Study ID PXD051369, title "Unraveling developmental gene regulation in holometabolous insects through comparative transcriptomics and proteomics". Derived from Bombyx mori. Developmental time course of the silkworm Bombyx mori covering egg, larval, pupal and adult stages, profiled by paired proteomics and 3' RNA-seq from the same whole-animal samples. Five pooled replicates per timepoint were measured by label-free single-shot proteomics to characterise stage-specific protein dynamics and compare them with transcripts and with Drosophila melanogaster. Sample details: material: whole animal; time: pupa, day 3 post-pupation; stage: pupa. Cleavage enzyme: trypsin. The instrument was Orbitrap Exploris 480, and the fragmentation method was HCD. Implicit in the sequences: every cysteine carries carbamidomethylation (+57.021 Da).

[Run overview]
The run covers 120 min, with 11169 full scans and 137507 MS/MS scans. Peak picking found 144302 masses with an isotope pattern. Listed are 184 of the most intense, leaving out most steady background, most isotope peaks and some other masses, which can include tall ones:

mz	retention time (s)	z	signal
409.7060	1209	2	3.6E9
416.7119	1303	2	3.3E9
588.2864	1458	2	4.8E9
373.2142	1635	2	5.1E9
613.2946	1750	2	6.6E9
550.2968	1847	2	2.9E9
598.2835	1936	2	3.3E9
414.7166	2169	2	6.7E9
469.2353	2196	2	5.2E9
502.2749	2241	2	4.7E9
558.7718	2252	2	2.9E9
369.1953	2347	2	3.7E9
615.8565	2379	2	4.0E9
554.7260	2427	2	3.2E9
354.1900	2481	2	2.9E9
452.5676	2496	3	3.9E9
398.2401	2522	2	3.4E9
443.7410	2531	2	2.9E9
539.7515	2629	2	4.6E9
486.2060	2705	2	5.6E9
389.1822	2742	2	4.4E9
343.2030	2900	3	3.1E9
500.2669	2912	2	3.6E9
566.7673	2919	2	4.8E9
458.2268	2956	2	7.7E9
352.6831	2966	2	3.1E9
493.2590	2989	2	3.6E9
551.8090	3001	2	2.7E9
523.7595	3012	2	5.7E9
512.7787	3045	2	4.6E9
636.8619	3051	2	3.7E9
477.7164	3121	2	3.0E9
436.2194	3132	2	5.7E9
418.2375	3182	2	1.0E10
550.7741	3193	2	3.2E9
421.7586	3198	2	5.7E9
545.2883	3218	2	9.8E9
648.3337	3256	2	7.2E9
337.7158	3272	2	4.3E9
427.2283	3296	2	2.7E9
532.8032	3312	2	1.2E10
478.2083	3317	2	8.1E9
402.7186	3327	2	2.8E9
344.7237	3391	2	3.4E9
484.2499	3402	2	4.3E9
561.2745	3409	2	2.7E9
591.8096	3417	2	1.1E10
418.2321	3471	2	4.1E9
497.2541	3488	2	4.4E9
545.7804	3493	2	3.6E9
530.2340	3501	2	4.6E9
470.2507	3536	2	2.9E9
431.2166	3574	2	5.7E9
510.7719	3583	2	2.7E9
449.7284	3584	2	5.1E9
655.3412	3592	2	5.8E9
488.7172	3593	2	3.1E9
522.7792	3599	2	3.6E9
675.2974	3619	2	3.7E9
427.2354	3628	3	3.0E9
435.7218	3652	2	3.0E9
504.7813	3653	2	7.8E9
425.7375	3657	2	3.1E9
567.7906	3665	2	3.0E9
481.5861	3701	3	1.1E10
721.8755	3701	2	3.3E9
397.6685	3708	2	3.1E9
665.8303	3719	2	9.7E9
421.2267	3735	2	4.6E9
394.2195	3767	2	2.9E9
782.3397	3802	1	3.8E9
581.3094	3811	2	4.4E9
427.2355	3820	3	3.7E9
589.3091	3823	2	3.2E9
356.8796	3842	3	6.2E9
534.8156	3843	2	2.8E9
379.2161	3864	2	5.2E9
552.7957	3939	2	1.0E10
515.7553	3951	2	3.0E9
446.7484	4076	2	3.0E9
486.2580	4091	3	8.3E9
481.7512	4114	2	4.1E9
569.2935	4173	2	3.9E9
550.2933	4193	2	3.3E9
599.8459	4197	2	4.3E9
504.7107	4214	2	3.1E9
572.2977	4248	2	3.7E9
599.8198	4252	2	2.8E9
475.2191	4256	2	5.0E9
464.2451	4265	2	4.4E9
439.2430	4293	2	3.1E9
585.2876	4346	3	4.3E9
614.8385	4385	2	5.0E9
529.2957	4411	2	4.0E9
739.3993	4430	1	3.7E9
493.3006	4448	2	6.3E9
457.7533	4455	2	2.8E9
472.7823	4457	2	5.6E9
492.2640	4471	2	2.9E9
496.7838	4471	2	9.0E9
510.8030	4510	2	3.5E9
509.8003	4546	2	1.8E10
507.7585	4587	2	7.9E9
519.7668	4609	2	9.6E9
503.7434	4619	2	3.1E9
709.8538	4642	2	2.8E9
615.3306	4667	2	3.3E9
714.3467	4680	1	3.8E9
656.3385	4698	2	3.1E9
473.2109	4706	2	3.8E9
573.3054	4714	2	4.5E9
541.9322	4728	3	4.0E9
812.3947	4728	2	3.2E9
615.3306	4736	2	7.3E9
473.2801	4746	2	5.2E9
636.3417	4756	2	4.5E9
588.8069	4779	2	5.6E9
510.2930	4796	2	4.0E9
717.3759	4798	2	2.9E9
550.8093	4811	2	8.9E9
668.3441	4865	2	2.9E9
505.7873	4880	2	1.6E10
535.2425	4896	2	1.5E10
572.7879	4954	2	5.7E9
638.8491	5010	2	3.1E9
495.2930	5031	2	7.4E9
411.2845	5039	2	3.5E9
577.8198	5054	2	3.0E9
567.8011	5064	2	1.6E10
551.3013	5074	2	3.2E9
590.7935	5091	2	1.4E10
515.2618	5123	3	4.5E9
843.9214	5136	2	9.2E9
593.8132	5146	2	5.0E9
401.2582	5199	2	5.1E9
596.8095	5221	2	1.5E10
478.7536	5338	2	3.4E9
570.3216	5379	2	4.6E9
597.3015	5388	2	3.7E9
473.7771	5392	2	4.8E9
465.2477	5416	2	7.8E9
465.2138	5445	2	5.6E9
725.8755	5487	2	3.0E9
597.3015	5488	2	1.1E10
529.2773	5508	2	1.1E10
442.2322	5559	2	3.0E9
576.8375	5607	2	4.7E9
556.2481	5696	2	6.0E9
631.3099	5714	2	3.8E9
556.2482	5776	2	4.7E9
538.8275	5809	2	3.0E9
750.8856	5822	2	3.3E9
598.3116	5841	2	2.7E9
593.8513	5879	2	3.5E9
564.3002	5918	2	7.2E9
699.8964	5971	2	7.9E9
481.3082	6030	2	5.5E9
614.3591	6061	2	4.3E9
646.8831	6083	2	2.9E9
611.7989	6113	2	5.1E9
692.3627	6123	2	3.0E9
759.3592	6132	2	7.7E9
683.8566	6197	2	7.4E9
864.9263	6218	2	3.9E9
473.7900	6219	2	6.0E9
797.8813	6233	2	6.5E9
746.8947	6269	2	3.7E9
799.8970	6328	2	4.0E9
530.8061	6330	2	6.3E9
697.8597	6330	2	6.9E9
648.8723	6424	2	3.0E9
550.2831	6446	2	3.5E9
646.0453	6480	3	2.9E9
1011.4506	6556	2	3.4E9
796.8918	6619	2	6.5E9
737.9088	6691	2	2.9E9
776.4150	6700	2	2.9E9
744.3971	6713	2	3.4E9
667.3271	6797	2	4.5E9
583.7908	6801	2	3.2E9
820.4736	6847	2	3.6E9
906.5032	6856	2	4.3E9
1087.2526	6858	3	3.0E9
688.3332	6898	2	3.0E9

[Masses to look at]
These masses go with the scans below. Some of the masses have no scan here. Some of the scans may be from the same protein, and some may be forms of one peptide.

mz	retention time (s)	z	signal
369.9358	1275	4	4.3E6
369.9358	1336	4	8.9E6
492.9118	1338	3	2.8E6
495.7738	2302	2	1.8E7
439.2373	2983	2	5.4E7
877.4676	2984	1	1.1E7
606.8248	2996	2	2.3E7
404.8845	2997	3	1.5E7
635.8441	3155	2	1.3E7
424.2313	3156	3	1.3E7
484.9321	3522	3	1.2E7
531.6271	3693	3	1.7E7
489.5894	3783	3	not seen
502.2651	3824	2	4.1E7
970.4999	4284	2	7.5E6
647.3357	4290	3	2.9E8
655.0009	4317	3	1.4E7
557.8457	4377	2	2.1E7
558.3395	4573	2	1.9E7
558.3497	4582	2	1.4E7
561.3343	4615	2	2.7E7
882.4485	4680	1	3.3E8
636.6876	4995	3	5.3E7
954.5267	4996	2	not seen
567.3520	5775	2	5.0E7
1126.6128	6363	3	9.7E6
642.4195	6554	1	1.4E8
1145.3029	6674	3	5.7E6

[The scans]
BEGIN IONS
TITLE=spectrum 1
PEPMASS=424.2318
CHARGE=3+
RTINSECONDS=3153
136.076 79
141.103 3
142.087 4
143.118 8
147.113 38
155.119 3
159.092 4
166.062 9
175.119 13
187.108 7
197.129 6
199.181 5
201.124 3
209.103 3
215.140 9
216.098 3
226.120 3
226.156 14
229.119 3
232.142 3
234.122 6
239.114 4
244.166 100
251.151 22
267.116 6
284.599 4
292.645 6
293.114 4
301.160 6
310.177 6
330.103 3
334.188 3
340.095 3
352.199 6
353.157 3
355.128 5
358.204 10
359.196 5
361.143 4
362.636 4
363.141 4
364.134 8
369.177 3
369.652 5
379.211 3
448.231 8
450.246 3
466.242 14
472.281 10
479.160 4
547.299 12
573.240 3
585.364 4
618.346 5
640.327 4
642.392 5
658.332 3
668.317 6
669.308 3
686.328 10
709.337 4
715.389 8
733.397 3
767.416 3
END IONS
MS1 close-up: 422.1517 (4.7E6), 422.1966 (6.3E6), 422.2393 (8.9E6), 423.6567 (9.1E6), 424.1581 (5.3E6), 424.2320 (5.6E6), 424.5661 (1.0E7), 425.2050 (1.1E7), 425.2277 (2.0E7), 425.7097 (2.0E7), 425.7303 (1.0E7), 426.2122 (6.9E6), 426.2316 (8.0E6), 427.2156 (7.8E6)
Annotated peaks: 136.08: imm. Y | 147.11: y1 | 201.12: int ID-CO | 216.10: int TN | 226.16: y2-H2O | 229.12: int ID | 239.11: int HT | 244.17: y2 | 251.15: b2 | 334.19: b3-H2O | 352.20: b3 | 353.16: int HTN | 359.20: y3 | 448.23: b4-H2O | 466.24: b4 | 472.28: y4 | 585.36: y5 | 642.39: y6 | 658.33: a6 | 668.32: b6-H2O | 669.31: b6-NH3 | 686.33: b6
Assignment: IHTNYGIIDPK
Estimated confidence: 99%
From: FERM domain-containing protein (A0A8R2R863)

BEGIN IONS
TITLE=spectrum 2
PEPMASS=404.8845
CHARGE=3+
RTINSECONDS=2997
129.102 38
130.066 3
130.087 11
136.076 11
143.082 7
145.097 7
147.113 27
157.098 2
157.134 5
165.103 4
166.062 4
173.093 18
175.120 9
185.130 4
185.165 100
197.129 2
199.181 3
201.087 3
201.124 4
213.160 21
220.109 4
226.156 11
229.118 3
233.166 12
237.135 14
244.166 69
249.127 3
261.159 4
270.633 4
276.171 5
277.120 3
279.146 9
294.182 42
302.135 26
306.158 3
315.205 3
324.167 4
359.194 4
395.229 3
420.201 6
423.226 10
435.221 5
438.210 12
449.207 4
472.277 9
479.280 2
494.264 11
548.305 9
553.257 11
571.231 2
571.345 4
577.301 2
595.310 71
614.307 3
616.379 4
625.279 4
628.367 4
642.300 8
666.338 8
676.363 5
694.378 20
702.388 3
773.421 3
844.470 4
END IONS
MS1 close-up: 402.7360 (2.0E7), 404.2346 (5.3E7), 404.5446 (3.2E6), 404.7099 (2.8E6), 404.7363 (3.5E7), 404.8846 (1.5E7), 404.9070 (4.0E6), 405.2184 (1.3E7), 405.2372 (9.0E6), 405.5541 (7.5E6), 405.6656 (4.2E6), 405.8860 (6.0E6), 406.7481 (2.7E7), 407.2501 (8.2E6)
Annotated peaks: 129.10: y1-H2O | 130.09: y1-NH3 | 147.11: y1 | 226.16: y2-H2O | 237.14: b2 | 244.17: y2 | 306.16: b3-H2O | 324.17: b3 | 359.19: y3 | 420.20: b4-H2O | 438.21: b4 | 472.28: y4 | 571.35: y5 | 614.31: a6 | 625.28: b6-NH3 | 628.37: y6 | 642.30: b6
Assignment: VHSNFGVIDPK
Estimated confidence: 99%
From: FERM domain-containing protein (A0A8R2R863)

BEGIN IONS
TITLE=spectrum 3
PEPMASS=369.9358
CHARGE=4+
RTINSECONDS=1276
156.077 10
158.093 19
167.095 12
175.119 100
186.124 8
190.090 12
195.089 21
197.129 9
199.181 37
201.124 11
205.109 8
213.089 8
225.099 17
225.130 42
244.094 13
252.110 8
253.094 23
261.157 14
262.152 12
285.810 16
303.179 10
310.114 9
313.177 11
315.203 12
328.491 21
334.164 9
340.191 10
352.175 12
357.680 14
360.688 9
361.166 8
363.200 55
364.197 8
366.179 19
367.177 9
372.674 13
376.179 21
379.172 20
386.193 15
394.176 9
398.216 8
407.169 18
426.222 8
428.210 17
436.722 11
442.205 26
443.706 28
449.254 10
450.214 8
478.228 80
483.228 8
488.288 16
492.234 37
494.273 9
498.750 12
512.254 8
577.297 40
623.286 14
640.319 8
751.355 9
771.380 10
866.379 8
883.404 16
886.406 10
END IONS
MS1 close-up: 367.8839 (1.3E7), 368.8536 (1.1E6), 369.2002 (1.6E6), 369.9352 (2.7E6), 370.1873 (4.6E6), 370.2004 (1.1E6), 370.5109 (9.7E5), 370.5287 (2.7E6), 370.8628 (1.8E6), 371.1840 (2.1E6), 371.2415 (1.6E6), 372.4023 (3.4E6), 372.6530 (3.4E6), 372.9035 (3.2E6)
Annotated peaks: 158.09: y1-NH3 | 167.10: int GH-CO | 175.12: y1 | 195.09: int GH | 213.09: int PN(+0.98) | 225.10: int DH-CO | 253.09: int DH | 262.15: y2 | 310.11: int N(+0.98)GH | 328.49: y9+++ | 340.19: b3-NH3 | 357.68: y6++ | 363.20: y3 | 366.18: int LDH | 386.19: y7++ | 407.17: int HPN(+0.98)G | 442.21: b8-NH3++ | 443.71: y8++ | 450.21: y12+++ | 478.23: y4 | 483.23: y9-H2O++ | 492.23: y9++ | 494.27: b4 | 577.30: y5 | 771.38: y7 | 883.40: b8-NH3 | 886.41: y8
Assignment: KLDHPN(+0.98)GHVDTSR
Estimated confidence: 99%
From: FERM domain-containing protein (A0A8R2R863)

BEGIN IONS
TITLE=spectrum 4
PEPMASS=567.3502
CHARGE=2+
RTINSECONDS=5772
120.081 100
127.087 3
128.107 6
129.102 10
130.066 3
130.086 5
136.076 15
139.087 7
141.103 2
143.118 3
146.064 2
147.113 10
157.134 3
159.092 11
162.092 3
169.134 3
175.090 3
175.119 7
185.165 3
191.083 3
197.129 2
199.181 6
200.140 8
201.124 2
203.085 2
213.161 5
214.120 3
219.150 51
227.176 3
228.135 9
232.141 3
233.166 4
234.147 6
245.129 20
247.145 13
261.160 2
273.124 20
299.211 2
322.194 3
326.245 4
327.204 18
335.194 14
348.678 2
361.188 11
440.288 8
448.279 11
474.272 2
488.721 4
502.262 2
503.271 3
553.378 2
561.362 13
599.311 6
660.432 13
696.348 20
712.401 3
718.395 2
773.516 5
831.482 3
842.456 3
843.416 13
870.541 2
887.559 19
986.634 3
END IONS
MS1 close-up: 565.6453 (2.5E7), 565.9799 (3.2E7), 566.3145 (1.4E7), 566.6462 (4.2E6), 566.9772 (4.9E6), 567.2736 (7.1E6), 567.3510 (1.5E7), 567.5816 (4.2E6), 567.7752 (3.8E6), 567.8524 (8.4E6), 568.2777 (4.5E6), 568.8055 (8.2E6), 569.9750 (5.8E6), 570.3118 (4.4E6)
Annotated peaks: 120.08: imm. F | 129.10: y1-H2O | 130.09: y1-NH3 | 147.11: y1 | 185.17: int LV-CO | 199.18: int II-CO | 200.14: int NL-CO | 213.16: int LV | 214.12: int VN | 219.15: a2 | 227.18: int II | 228.14: int NL | 234.15: y2 | 247.15: b2 | 326.25: int LVI | 327.20: int VNL | 335.19: y3 | 361.19: b3 | 440.29: int NLVI | 448.28: y4 | 474.27: b4 | 561.36: y5 | 660.43: y6 | 773.52: y7 | 870.54: y8-NH3 | 887.56: y8 | 986.63: y9
Assignment: FVNLVIITSK
Estimated confidence: 99%
From: FERM domain-containing protein (A0A8R2R863)

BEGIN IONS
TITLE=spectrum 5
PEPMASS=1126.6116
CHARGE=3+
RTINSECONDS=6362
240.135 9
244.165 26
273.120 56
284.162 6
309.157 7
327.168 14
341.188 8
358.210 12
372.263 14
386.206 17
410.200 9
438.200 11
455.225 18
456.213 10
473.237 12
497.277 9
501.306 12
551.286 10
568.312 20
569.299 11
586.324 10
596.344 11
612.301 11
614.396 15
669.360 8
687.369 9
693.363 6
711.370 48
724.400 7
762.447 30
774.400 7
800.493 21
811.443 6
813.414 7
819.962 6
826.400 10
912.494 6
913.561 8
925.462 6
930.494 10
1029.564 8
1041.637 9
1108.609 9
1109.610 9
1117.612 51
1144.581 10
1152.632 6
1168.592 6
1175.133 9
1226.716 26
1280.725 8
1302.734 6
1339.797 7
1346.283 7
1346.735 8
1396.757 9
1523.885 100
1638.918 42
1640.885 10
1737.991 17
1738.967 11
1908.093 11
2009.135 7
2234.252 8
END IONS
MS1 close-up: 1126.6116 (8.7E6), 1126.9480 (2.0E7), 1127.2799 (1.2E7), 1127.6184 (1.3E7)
Annotated peaks: 244.17: y2 | 273.12: b3 | 309.16: int PQT-H2O | 327.17: int PQT | 358.21: a4 | 372.26: y3 | 386.21: b4 | 455.23: b5-H2O | 456.21: b5-NH3 | 473.24: b5 | 497.28: int PQTGL | 501.31: y4 | 568.31: b6-H2O | 569.30: b6-NH3 | 586.32: b6 | 596.34: int PQTGLV | 614.40: y5 | 669.36: b7-H2O | 687.37: b7 | 762.45: y14++ | 774.40: b8 | 800.49: y7 | 811.44: y15-NH3++ | 813.41: b9-H2O | 819.96: y15++ | 912.49: b10-H2O | 930.49: b10 | 1029.56: b11 | 1041.64: y9 | 1144.58: b12 | 1175.13: y22++ | 1226.72: y11 | 1302.73: y25++ | 1339.80: y12 | 1396.76: y27++ | 1523.89: y14 | 1638.92: y15 | 1737.99: y16 | 1908.09: y18 | 2009.14: y19 | 2234.25: y21
Assignment: TGNLSLTSGVVDPQTGLVDPSLGQQISVIEKPK
Estimated confidence: 99%
From: FERM domain-containing protein (A0A8R2R863)

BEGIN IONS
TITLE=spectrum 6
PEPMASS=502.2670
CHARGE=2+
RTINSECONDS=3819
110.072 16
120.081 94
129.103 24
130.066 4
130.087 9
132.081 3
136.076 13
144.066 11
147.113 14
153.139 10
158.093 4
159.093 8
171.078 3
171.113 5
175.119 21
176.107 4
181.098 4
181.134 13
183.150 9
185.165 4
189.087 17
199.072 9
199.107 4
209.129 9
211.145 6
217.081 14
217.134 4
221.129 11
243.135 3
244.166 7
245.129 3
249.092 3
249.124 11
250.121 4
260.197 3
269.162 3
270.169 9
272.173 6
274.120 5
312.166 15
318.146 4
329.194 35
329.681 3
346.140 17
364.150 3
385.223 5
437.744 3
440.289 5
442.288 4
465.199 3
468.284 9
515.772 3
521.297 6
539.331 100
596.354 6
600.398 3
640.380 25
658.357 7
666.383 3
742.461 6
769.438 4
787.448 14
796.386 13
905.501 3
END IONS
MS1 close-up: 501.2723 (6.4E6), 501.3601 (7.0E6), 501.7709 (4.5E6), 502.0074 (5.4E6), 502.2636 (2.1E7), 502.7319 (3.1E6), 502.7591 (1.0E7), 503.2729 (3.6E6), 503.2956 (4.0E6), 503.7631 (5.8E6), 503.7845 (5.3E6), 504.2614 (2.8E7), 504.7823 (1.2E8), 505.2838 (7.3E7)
Annotated peaks: 120.08: imm. F | 158.09: y1-NH3 | 171.11: int TP-CO | 175.12: y1 | 181.10: int TP-H2O | 183.15: int PI-CO | 189.09: a2 | 199.07: b2-H2O | 199.11: int TP | 211.15: int PI | 217.08: b2 | 221.13: int TF-CO | 249.12: int TF | 270.17: y5++ | 312.17: y3-NH3 | 329.19: y3 | 346.14: b3-H2O | 364.15: b3 | 385.22: y7-H2O++ | 465.20: b4 | 539.33: y5 | 640.38: y6 | 769.44: y7-H2O | 787.45: y7
Assignment: DTFTPIPGR
Estimated confidence: 98%
From: FERM domain-containing protein (A0A8R2R863)

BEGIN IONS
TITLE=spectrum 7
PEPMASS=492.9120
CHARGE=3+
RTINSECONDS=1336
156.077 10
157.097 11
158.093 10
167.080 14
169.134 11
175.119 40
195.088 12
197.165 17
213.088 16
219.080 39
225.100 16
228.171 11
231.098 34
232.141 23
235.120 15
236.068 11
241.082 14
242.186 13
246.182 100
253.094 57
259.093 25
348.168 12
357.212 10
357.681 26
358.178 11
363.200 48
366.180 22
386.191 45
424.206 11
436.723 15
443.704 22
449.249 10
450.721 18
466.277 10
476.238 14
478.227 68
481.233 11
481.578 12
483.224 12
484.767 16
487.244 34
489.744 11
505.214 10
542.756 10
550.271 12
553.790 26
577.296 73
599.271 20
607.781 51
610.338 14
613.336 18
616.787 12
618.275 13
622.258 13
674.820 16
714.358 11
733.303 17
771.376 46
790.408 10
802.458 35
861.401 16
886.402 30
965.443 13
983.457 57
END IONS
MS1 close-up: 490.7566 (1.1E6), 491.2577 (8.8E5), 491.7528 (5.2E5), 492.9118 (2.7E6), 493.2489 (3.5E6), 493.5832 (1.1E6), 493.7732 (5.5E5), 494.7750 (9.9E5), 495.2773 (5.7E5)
The same neutral mass as scan 3, at another charge. Shared peaks include that scan's y3, y4, y5, y6++, y7, y7++, y8 and y8++.
Annotated peaks: 158.09: y1-NH3 | 175.12: y1 | 195.09: int GH | 213.09: int PN(+0.98) | 225.10: int DH-CO | 235.12: int HP | 242.19: b2 | 253.09: int DH | 357.21: b3 | 357.68: y6++ | 363.20: y3 | 366.18: int LDH | 386.19: y7++ | 443.70: y8++ | 450.72: b8++ | 478.23: y4 | 483.22: y9-H2O++ | 577.30: y5 | 618.28: y11++ | 674.82: y12++ | 714.36: y6 | 771.38: y7 | 886.40: y8 | 965.44: y9-H2O | 983.46: y9
Assignment: KLDHPN(+0.98)GHVDTSR
Estimated confidence: 99%
From: FERM domain-containing protein (A0A8R2R863)

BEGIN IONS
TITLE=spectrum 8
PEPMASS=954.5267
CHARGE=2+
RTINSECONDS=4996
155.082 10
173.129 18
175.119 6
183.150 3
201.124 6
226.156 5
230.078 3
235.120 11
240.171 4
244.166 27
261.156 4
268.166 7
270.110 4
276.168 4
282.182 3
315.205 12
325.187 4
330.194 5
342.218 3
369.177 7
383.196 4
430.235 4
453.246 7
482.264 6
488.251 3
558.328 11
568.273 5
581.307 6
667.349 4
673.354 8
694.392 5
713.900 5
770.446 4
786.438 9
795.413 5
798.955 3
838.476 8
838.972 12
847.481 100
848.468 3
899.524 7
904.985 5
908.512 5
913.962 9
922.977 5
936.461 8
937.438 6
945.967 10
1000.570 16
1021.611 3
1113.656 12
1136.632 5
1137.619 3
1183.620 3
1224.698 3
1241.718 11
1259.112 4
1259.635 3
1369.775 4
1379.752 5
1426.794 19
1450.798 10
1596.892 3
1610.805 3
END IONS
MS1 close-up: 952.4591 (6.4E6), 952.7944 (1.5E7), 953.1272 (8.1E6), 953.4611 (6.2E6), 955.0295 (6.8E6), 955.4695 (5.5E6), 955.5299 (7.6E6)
Annotated peaks: 155.08: int PG | 226.16: y2-H2O | 244.17: y2 | 268.17: int PGL | 270.11: int DPG | 315.21: y3 | 325.19: int PGLG | 369.18: b4 | 383.20: int DPGL | 430.24: y4 | 453.25: int PGLGQ | 482.26: b5 | 558.33: y5 | 581.31: int PGLGQQ | 667.35: b7 | 673.35: y6 | 713.90: y13++ | 770.45: y14++ | 786.44: y7 | 795.41: b8 | 798.96: y15++ | 838.48: y16-H2O++ | 838.97: y16-NH3++ | 847.48: y16++ | 899.52: y8 | 904.99: y17++ | 1000.57: y9 | 1113.66: y10 | 1224.70: y11-NH3 | 1241.72: y11 | 1369.78: y12 | 1426.79: y13 | 1596.89: y15
Assignment: VDPGLGQQLTIIDKDAPK
Estimated confidence: 99%
From: FERM domain-containing protein (A0A8R2R863)

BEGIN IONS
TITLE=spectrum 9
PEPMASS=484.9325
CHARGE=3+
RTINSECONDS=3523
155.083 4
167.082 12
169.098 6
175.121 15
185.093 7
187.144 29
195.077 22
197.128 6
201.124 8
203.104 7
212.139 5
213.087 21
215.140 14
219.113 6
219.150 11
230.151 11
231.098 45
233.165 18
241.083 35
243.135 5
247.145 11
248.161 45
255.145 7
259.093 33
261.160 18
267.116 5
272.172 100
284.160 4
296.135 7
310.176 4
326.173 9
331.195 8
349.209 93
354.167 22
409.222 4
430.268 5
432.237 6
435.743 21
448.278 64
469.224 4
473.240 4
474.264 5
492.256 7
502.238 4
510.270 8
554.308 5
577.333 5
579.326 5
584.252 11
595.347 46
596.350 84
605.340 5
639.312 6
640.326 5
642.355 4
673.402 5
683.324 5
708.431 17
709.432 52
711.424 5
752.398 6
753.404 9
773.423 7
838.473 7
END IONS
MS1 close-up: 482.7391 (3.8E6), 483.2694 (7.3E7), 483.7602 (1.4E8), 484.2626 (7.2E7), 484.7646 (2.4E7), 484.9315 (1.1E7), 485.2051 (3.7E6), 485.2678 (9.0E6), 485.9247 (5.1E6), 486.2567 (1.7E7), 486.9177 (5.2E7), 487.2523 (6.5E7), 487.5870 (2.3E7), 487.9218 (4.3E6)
Annotated peaks: 175.12: y1 | 255.15: y2-NH3 | 272.17: y2 | 296.14: b3 | 409.22: b4 | 492.26: b5-H2O | 510.27: b5 | 579.33: y11++ | 605.34: b6-H2O | 642.36: y6
Assignment: TGHLTISTGVVDPR
Estimated confidence: 75%
From: FERM domain-containing protein (A0A8R2R863), if the peptide is right
Probably mixed in: EELFVTTK/2 at m/z 483.76, with 248.16: y2 | 259.09: b2 | 349.21: y3 | 448.28: y4 | 595.35: y5 | 708.43: y6

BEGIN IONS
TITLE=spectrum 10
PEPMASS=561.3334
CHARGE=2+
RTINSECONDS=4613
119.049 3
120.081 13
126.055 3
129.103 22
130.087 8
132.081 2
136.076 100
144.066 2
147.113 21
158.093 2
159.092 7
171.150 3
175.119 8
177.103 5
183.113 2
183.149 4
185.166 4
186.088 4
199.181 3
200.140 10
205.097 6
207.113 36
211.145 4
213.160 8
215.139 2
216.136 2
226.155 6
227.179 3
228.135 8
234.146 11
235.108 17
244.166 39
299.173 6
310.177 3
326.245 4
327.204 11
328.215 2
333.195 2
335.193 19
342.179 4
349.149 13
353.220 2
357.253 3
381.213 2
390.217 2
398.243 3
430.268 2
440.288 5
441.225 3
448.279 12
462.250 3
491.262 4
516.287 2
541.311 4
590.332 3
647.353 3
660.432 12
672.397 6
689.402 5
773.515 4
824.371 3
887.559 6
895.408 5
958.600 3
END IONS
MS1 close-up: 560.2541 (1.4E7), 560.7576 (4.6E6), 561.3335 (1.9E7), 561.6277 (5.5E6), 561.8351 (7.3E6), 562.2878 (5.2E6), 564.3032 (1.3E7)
Annotated peaks: 129.10: y1-H2O | 130.09: y1-NH3 | 136.08: imm. Y | 147.11: y1 | 158.09: int AN-CO | 185.17: int LV-CO | 186.09: int AN | 200.14: int NL-CO | 207.11: a2 | 213.16: int LV | 215.14: int IT | 216.14: y2-H2O | 228.14: int NL | 234.15: y2 | 235.11: b2 | 299.17: int ANL | 326.25: int LVI | 327.20: int NLV | 335.19: y3 | 349.15: b3 | 398.24: int ANLV | 430.27: y4-H2O | 440.29: int NLVI | 448.28: y4 | 660.43: y6 | 773.52: y7 | 887.56: y8 | 958.60: y9
Assignment: YANLVIITSK
Estimated confidence: 99%
From: FERM domain-containing protein (A0A8R2R863)

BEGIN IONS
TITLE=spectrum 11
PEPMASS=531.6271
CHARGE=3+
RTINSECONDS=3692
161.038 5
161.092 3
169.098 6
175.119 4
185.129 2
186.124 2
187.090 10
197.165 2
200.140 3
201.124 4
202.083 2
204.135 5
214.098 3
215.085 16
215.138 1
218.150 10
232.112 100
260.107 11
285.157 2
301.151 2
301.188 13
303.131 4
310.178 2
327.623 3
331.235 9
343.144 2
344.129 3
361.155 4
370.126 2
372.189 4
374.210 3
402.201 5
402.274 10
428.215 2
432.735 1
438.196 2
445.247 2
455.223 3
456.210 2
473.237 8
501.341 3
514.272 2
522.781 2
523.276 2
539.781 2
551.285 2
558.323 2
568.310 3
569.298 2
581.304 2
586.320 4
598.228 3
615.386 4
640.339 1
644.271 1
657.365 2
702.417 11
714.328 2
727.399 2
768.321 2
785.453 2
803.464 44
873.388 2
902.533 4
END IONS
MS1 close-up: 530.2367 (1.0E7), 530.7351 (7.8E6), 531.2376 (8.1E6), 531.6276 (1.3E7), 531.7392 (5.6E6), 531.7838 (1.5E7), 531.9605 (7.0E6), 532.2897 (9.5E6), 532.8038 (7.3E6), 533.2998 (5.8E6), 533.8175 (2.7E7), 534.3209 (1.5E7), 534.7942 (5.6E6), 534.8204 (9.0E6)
Annotated peaks: 186.12: y2-H2O | 204.14: y2 | 301.19: y3 | 432.74: b8++ | 539.78: b10++ | 581.30: b11-H2O++ | 727.40: b7
Assignment: KLDLADAHVDTIPGK
Estimated confidence: 90%
From: FERM domain-containing protein (A0A8R2R863)

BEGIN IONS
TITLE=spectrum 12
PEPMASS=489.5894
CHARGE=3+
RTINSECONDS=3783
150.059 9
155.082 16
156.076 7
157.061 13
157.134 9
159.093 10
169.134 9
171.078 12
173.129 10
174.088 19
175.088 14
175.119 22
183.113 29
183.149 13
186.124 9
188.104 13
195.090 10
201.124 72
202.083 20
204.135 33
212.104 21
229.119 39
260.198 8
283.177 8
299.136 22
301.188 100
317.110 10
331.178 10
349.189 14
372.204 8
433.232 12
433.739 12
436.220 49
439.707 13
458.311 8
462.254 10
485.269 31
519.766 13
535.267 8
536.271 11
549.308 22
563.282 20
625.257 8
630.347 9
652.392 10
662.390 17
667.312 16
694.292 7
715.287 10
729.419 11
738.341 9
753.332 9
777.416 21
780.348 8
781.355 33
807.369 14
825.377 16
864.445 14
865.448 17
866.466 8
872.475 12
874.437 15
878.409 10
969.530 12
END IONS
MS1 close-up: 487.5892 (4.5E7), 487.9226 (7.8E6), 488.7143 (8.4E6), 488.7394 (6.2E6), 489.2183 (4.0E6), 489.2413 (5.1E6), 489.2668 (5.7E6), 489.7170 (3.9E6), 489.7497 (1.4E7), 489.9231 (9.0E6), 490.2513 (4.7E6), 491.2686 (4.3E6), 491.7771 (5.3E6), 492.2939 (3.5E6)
Annotated peaks: 186.12: y2-H2O | 201.12: a2 | 204.14: y2 | 229.12: b2 | 283.18: y3-H2O | 301.19: y3 | 433.74: y8++ | 462.25: y9++ | 519.77: y10++ | 563.28: y11++ | 630.35: y6 | 729.42: y7 | 738.34: b7
Assignment: LDLSN(+0.98)GHVDTLPGK
Estimated confidence: 98%
From: FERM domain-containing protein (A0A8R2R863)

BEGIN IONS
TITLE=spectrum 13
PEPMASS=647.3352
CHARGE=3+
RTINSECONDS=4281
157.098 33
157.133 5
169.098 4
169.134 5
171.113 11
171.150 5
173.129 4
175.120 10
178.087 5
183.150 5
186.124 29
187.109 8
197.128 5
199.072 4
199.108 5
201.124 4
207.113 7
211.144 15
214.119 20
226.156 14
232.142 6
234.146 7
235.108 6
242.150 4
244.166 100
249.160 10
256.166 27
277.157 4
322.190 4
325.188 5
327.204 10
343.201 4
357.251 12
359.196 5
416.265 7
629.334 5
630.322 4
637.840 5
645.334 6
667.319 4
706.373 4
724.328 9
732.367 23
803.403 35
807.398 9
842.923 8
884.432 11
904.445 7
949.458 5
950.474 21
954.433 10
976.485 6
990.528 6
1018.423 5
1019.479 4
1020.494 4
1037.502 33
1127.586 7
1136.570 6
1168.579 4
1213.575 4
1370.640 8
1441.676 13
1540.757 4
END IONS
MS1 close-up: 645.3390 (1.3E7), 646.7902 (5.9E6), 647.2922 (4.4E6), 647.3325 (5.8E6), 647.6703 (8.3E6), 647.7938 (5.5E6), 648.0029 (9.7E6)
Annotated peaks: 157.10: b2 | 226.16: y2-H2O | 244.17: y2 | 256.17: b3 | 327.20: b4 | 359.20: y3 | 706.37: y13++ | 807.40: y15++ | 842.92: y16++ | 950.47: b10 | 990.53: y9 | 1127.59: y10
Assignment: GVVASDGQVHTNFGVIDPK
Estimated confidence: 90%
From: FERM domain-containing protein (A0A8R2R863)
Probably mixed in: GVVSFASNDLAGR/2 at m/z 646.84, with 175.12: y1 | 232.14: y2 | 343.20: b4 | 416.27: y4 | 645.33: y6 | 732.37: y7 | 803.40: y8 | 1037.50: y10 | 1136.57: y11

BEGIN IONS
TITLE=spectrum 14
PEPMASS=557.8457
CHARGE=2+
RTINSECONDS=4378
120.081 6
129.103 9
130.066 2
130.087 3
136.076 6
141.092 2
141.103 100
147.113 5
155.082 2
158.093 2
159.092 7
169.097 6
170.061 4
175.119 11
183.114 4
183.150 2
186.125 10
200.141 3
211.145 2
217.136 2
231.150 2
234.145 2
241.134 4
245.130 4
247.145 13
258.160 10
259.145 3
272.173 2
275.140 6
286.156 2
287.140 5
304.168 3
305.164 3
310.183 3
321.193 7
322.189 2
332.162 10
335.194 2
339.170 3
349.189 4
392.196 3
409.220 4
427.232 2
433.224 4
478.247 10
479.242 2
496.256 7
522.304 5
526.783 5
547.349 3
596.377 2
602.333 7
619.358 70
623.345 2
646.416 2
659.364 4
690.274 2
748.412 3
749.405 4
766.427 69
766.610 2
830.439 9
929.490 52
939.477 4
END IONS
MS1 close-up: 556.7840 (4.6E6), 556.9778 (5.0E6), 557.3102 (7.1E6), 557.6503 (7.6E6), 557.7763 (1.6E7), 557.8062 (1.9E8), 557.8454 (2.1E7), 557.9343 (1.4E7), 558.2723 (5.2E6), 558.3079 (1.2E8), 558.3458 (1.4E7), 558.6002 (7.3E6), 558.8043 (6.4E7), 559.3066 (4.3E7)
Annotated peaks: 129.10: y1-H2O | 130.09: y1-NH3 | 147.11: y1 | 200.14: a2 | 234.15: y2 | 335.19: y3 | 339.17: b3-NH3 | 547.35: y5 | 646.42: y6
Assignment: QVQLVVITSK
Estimated confidence: 90%
From: FERM domain-containing protein (A0A8R2R863)

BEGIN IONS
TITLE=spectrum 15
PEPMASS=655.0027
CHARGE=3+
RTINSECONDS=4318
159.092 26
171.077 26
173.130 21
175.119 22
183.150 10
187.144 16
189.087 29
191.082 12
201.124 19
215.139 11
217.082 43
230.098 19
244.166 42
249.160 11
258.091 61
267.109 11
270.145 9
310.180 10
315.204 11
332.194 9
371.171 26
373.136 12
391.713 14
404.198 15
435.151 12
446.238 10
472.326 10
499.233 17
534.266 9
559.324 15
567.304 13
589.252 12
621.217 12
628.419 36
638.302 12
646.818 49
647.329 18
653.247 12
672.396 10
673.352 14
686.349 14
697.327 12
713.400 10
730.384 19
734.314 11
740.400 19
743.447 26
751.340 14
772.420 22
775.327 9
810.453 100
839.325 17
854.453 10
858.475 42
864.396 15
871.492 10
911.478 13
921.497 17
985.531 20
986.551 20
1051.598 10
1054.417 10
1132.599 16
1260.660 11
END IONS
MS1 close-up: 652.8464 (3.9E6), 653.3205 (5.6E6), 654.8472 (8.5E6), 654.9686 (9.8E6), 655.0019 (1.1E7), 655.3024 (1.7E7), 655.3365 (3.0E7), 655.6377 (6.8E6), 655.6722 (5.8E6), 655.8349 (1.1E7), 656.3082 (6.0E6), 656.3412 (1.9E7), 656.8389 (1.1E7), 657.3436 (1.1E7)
Annotated peaks: 189.09: a2 | 217.08: b2 | 244.17: y2 | 315.20: y3 | 373.14: b4-H2O | 673.35: y6 | 686.35: y12-NH3++ | 730.38: y13++ | 772.42: y7 | 871.49: y8 | 985.53: y9 | 1132.60: y10 | 1260.66: y11
Assignment: TDSSLAQQFNVVDKDAPK
Estimated confidence: 90%
From: FERM domain-containing protein (A0A8R2R863)

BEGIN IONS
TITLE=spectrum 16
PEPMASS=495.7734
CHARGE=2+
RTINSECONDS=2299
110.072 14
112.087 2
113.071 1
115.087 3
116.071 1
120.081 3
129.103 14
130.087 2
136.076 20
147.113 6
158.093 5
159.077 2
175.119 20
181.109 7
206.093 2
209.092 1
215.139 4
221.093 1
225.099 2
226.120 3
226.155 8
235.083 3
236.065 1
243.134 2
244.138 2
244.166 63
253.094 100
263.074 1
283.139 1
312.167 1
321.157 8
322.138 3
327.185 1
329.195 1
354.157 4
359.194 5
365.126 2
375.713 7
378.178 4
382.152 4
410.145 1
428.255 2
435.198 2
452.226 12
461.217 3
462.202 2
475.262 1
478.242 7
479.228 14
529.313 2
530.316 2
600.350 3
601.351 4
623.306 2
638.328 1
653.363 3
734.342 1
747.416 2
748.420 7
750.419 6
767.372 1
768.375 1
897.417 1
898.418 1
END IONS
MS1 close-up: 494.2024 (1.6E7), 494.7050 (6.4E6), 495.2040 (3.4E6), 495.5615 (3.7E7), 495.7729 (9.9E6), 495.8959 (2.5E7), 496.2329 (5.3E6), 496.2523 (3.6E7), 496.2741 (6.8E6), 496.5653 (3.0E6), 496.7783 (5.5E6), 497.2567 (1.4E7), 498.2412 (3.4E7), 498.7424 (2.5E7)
Annotated peaks: 112.09: imm. R-NH3 | 120.08: imm. F | 158.09: y1-NH3 | 175.12: y1 | 226.12: b2-H2O | 312.17: y3-NH3 | 329.20: y3 | 529.31: y5 | 600.35: y6 | 747.42: y7
Assignment: DKFATVPGR
Estimated confidence: 85%
From: FERM domain-containing protein (A0A8R2R863)

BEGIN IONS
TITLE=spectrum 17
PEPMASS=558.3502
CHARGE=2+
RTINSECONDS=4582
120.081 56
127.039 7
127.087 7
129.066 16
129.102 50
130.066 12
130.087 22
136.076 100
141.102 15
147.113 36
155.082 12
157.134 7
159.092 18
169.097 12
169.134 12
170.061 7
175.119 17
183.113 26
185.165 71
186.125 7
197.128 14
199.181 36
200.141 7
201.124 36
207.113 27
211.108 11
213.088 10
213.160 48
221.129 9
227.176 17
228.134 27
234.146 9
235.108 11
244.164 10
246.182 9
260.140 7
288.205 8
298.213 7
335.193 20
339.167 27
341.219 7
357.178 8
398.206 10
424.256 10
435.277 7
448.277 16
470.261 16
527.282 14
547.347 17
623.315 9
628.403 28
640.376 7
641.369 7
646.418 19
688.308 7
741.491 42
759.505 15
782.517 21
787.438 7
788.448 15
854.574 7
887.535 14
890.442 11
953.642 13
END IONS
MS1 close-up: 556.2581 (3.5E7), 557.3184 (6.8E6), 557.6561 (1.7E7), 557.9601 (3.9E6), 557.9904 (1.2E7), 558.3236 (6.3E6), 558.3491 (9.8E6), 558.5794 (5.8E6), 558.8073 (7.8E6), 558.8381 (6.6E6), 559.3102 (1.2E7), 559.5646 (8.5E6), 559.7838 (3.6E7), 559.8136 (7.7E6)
Annotated peaks: 129.10: y1-H2O | 130.09: y1-NH3 | 147.11: y1 | 200.14: a2 | 211.11: b2-NH3 | 228.13: b2 | 234.15: y2 | 335.19: y3 | 339.17: b3-NH3 | 341.22: int VQL | 435.28: y8-H2O++ | 448.28: y4 | 547.35: y5 | 628.40: y6-H2O | 646.42: y6 | 741.49: y7-H2O | 759.51: y7
Assignment: QVQLVVITSK picked at isotope +1
Estimated confidence: 90%
Other candidates: QVQ(+0.98)LVVITSK 10%
From: FERM domain-containing protein (A0A8R2R863)

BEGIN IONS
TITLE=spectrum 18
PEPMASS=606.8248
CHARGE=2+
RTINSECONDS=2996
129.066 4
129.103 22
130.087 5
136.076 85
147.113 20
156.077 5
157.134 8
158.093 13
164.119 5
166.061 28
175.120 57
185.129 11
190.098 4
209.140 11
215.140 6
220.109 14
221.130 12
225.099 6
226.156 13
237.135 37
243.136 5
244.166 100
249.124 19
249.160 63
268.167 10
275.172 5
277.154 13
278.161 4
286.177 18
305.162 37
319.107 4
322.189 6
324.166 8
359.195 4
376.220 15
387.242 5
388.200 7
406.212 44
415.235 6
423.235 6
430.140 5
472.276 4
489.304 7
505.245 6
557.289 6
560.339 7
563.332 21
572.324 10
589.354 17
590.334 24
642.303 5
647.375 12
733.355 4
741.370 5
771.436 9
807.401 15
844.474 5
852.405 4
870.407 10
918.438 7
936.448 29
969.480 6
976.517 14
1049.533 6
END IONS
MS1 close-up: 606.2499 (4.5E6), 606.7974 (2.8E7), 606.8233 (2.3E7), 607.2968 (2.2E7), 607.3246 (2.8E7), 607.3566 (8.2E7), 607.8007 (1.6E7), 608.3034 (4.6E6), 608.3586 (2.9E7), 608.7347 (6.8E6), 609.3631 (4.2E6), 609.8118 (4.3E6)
The same neutral mass as scan 2, at another charge and at about the same time. The peaks in common include that scan's b2, b3, b6, y1, y2, y3 and y4.
Annotated peaks: 129.10: y1-H2O | 130.09: y1-NH3 | 147.11: y1 | 209.14: a2 | 226.16: y2-H2O | 237.14: b2 | 244.17: y2 | 286.18: y5++ | 324.17: b3 | 359.20: y3 | 472.28: y4 | 557.29: y10++ | 642.30: b6 | 741.37: b7 | 969.48: b9 | 976.52: y9
Assignment: VHSNFGVIDPK
Estimated confidence: 99%
From: FERM domain-containing protein (A0A8R2R863)
Probably mixed in: YLECSALTQK/2 at m/z 606.80, with 275.17: y2 | 277.15: b2 | 376.22: y3 | 489.30: y4 | 560.34: y5 | 647.38: y6 | 807.40: y7 | 936.45: y8 | 1049.53: y9

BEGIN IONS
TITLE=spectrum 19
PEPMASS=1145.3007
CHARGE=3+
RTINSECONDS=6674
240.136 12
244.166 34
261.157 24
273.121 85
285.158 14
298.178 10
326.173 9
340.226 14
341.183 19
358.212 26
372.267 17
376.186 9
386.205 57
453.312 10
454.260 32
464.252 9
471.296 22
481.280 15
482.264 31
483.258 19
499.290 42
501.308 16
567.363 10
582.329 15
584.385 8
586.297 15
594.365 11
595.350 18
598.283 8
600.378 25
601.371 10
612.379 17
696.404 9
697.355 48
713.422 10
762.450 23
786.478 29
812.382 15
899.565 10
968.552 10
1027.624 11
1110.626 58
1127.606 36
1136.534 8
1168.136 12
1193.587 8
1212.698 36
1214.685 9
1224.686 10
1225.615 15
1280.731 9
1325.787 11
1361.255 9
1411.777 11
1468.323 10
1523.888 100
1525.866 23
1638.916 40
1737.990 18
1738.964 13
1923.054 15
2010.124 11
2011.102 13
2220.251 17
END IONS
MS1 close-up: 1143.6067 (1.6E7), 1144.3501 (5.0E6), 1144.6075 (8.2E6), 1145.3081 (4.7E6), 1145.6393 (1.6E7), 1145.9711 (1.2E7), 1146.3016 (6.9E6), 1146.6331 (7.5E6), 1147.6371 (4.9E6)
Annotated peaks: 244.17: y2 | 273.12: b3 | 285.16: int GNL | 298.18: int PLS | 326.17: int IDP | 358.21: a4 | 372.27: y3 | 386.21: b4 | 471.30: a5 | 481.28: b5-H2O | 482.26: b5-NH3 | 483.26: int PLSGQ | 499.29: b5 | 501.31: y4 | 582.33: int PLSGQV | 584.39: a6 | 594.37: b6-H2O | 595.35: b6-NH3 | 600.38: y5 | 612.38: b6 | 696.40: b7-NH3 | 713.42: b7 | 762.45: y14++ | 786.48: y7 | 899.57: y8 | 968.55: b10-H2O | 1027.62: y9 | 1110.63: y21++ | 1168.14: y22++ | 1212.70: y11 | 1214.69: b12 | 1224.69: y23++ | 1325.79: y12 | 1361.26: y26++ | 1411.78: y27++ | 1468.32: y28++ | 1523.89: y14 | 1638.92: y15 | 1737.99: y16 | 1923.05: y18 | 2010.12: y19 | 2220.25: y21
Assignment: TGNLLLTSSVIDPLSGQVDPTLGQQISVVEKPK
Estimated confidence: 99%
From: FERM domain-containing protein (A0A8R2R863)

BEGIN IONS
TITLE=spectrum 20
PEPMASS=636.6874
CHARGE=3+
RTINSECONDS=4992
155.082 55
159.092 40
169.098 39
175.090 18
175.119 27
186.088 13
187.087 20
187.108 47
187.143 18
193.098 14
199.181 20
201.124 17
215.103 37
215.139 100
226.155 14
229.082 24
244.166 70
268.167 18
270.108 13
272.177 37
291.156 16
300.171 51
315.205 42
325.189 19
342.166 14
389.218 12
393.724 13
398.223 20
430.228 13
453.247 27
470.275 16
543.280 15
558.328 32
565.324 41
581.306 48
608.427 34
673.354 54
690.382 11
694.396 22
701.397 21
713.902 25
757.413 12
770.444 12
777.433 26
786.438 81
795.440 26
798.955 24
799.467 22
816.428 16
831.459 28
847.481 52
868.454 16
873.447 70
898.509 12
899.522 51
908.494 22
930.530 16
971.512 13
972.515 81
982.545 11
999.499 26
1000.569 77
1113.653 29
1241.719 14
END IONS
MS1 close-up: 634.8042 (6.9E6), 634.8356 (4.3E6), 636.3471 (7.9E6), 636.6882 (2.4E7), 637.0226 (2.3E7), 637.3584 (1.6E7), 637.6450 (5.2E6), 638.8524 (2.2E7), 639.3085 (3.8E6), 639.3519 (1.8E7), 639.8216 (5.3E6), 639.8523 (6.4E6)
The same neutral mass as scan 8, in a different charge state and at about the same time. The peaks in common include scan 8's y8, y9, y10, y11, y13++, y14++, y15++ and y16++.
Annotated peaks: 187.11: a2 | 215.10: b2 | 226.16: y2-H2O | 244.17: y2 | 268.17: int PGL | 270.11: int DPG | 315.21: y3 | 325.19: int PGLG | 393.72: y7++ | 430.23: y4 | 453.25: int PGLGQ | 558.33: y5 | 565.32: y16+++ | 581.31: int PGLGQQ | 673.35: y6 | 713.90: y13++ | 770.44: y14++ | 786.44: y7 | 798.96: y15++ | 847.48: y16++ | 899.52: y8 | 908.49: b9 | 1000.57: y9 | 1113.65: y10 | 1241.72: y11
Assignment: VDPGLGQQLTIIDKDAPK
Estimated confidence: 99%
From: FERM domain-containing protein (A0A8R2R863)

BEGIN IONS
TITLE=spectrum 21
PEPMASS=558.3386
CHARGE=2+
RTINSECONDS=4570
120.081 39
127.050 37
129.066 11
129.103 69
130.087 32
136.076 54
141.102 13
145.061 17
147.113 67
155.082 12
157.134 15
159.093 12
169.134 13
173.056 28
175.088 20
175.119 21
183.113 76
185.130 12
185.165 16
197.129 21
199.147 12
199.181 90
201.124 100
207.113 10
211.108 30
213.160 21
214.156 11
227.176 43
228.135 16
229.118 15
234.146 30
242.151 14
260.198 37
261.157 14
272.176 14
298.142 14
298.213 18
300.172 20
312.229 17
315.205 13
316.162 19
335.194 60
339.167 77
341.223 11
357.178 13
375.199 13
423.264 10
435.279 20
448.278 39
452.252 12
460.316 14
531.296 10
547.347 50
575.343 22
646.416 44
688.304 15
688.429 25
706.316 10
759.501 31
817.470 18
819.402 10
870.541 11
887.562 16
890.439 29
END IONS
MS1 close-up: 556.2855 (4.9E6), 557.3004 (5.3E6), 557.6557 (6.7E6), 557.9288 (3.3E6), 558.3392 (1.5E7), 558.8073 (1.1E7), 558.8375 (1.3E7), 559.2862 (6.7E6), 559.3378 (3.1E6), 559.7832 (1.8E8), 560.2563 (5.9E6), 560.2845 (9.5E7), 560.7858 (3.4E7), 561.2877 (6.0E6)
Annotated peaks: 129.10: y1-H2O | 130.09: y1-NH3 | 147.11: y1 | 201.12: a2 | 211.11: b2-H2O | 229.12: b2 | 234.15: y2 | 312.23: int LVV | 335.19: y3 | 339.17: b3-H2O | 357.18: b3 | 435.28: y8-H2O++ | 448.28: y4 | 452.25: b4-H2O | 547.35: y5 | 646.42: y6 | 759.50: y7 | 887.56: y8
Assignment: EVQLVVITSK
Estimated confidence: 99%
From: FERM domain-containing protein (A0A8R2R863)

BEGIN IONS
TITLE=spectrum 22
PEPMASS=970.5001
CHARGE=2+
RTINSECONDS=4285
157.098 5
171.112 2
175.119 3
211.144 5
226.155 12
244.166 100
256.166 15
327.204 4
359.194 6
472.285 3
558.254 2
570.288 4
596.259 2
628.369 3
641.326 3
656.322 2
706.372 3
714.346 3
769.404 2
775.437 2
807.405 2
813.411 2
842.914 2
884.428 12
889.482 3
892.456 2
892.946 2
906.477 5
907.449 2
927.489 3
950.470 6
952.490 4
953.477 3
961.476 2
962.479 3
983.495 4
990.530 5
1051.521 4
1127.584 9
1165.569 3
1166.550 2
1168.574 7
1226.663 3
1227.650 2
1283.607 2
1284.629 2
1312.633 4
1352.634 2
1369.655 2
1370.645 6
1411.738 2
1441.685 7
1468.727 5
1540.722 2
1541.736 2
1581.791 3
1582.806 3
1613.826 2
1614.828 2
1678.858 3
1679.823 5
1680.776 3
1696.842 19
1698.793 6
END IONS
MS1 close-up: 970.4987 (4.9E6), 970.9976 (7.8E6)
The same neutral mass as scan 13, at another charge and at about the same time. Shared peaks include that scan's b10, y2, y3, y9, y10, y13++, y15++ and y16++.
Annotated peaks: 157.10: b2 | 171.11: int VA | 226.16: y2-H2O | 244.17: y2 | 256.17: b3 | 327.20: b4 | 359.19: y3 | 628.37: y6 | 706.37: y13++ | 714.35: b8 | 775.44: y7 | 807.41: y15++ | 813.41: b9 | 842.91: y16++ | 889.48: y8 | 892.46: y17++ | 950.47: b10 | 990.53: y9 | 1051.52: b11 | 1127.58: y10 | 1165.57: b12 | 1226.66: y11 | 1284.63: a13 | 1312.63: b13 | 1352.63: b14-NH3 | 1369.66: b14 | 1411.74: y13 | 1468.73: b15 | 1679.82: b17-NH3 | 1696.84: b17
Assignment: GVVASDGQVHTNFGVIDPK
Estimated confidence: 99%
From: FERM domain-containing protein (A0A8R2R863)

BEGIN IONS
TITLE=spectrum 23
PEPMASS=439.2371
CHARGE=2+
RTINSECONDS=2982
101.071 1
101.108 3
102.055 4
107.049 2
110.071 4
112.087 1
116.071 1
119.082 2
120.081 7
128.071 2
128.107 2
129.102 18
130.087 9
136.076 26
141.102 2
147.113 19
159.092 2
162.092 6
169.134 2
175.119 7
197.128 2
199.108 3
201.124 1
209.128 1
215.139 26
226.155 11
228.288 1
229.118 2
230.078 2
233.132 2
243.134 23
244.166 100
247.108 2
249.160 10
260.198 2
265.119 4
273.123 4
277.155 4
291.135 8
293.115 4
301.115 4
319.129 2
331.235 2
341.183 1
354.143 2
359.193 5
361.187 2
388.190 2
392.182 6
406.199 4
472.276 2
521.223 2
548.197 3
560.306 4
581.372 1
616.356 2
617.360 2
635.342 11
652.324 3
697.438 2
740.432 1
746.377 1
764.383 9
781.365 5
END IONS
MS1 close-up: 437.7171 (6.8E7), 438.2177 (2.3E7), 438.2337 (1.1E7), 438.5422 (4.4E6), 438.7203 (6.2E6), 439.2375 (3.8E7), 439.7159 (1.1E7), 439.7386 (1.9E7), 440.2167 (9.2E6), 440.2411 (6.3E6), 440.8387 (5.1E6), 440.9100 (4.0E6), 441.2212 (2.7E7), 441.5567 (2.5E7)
Annotated peaks: 101.11: imm. K | 102.06: imm. E | 129.10: y1-H2O | 130.09: y1-NH3 | 136.08: imm. Y | 147.11: y1 | 201.12: int ID-CO | 215.14: a2 | 226.16: y2-H2O | 229.12: int ID | 243.13: b2 | 244.17: y2 | 249.16: int YI-CO | 265.12: int EY-CO | 277.16: int YI | 293.12: int EY | 341.18: y3-H2O | 359.19: y3 | 388.19: b3-H2O | 392.18: int YID | 406.20: b3 | 472.28: y4 | 521.22: int EYID | 635.34: y5 | 746.38: y6-H2O | 764.38: y6
Assignment: IEYIDPK
Estimated confidence: 99%
From: FERM domain-containing protein (A0A8R2R863)

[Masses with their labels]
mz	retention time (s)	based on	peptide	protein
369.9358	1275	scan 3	KLDHPN(+0.98)GHVDTSR	FERM domain-containing protein (A0A8R2R863)
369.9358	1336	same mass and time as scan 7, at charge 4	KLDHPN(+0.98)GHVDTSR	FERM domain-containing protein (A0A8R2R863)
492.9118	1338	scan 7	KLDHPN(+0.98)GHVDTSR	FERM domain-containing protein (A0A8R2R863)
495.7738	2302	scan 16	DKFATVPGR	FERM domain-containing protein (A0A8R2R863)
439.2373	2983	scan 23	IEYIDPK	FERM domain-containing protein (A0A8R2R863)
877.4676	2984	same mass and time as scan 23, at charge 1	IEYIDPK	FERM domain-containing protein (A0A8R2R863)
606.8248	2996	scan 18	VHSNFGVIDPK	FERM domain-containing protein (A0A8R2R863)
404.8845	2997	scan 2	VHSNFGVIDPK	FERM domain-containing protein (A0A8R2R863)
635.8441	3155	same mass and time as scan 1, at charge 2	IHTNYGIIDPK	FERM domain-containing protein (A0A8R2R863)
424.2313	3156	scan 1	IHTNYGIIDPK	FERM domain-containing protein (A0A8R2R863)
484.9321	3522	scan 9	TGHLTISTGVVDPR (uncertain)	FERM domain-containing protein (A0A8R2R863), if the peptide is right
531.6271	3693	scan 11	KLDLADAHVDTIPGK	FERM domain-containing protein (A0A8R2R863)
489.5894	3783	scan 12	LDLSN(+0.98)GHVDTLPGK	FERM domain-containing protein (A0A8R2R863)
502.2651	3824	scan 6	DTFTPIPGR	FERM domain-containing protein (A0A8R2R863)
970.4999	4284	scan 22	GVVASDGQVHTNFGVIDPK	FERM domain-containing protein (A0A8R2R863)
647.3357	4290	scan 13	GVVASDGQVHTNFGVIDPK	FERM domain-containing protein (A0A8R2R863)
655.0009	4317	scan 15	TDSSLAQQFNVVDKDAPK	FERM domain-containing protein (A0A8R2R863)
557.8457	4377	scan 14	QVQLVVITSK	FERM domain-containing protein (A0A8R2R863)
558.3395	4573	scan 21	EVQLVVITSK	FERM domain-containing protein (A0A8R2R863)
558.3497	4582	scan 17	QVQLVVITSK picked at isotope +1	FERM domain-containing protein (A0A8R2R863)
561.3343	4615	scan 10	YANLVIITSK	FERM domain-containing protein (A0A8R2R863)
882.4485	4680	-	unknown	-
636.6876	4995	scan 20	VDPGLGQQLTIIDKDAPK	FERM domain-containing protein (A0A8R2R863)
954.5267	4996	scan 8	VDPGLGQQLTIIDKDAPK	FERM domain-containing protein (A0A8R2R863)
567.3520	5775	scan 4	FVNLVIITSK	FERM domain-containing protein (A0A8R2R863)
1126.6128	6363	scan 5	TGNLSLTSGVVDPQTGLVDPSLGQQISVIEKPK	FERM domain-containing protein (A0A8R2R863)
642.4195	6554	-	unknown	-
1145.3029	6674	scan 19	TGNLLLTSSVIDPLSGQVDPTLGQQISVVEKPK	FERM domain-containing protein (A0A8R2R863)

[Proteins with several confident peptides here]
- Scans 1, 2, 3, 4, 5, 6, 7, 8, 10, 11, 12, 13, 14, 15, 16, 17, 18, 19, 20, 21, 22 and 23: 17 peptides of FERM domain-containing protein (A0A8R2R863). These scans cover residues 1120-1137, 1143-1152, 1248-1266, 1294-1304, 1308-1314, 1368-1377, 1384-1398, 1440-1472, 1482-1491, 1511-1529, 1571-1588, 1608-1621, 1663-1704, 1721-1733 and 1742-1752 of its 3034 residues. Scan 9 may belong here too.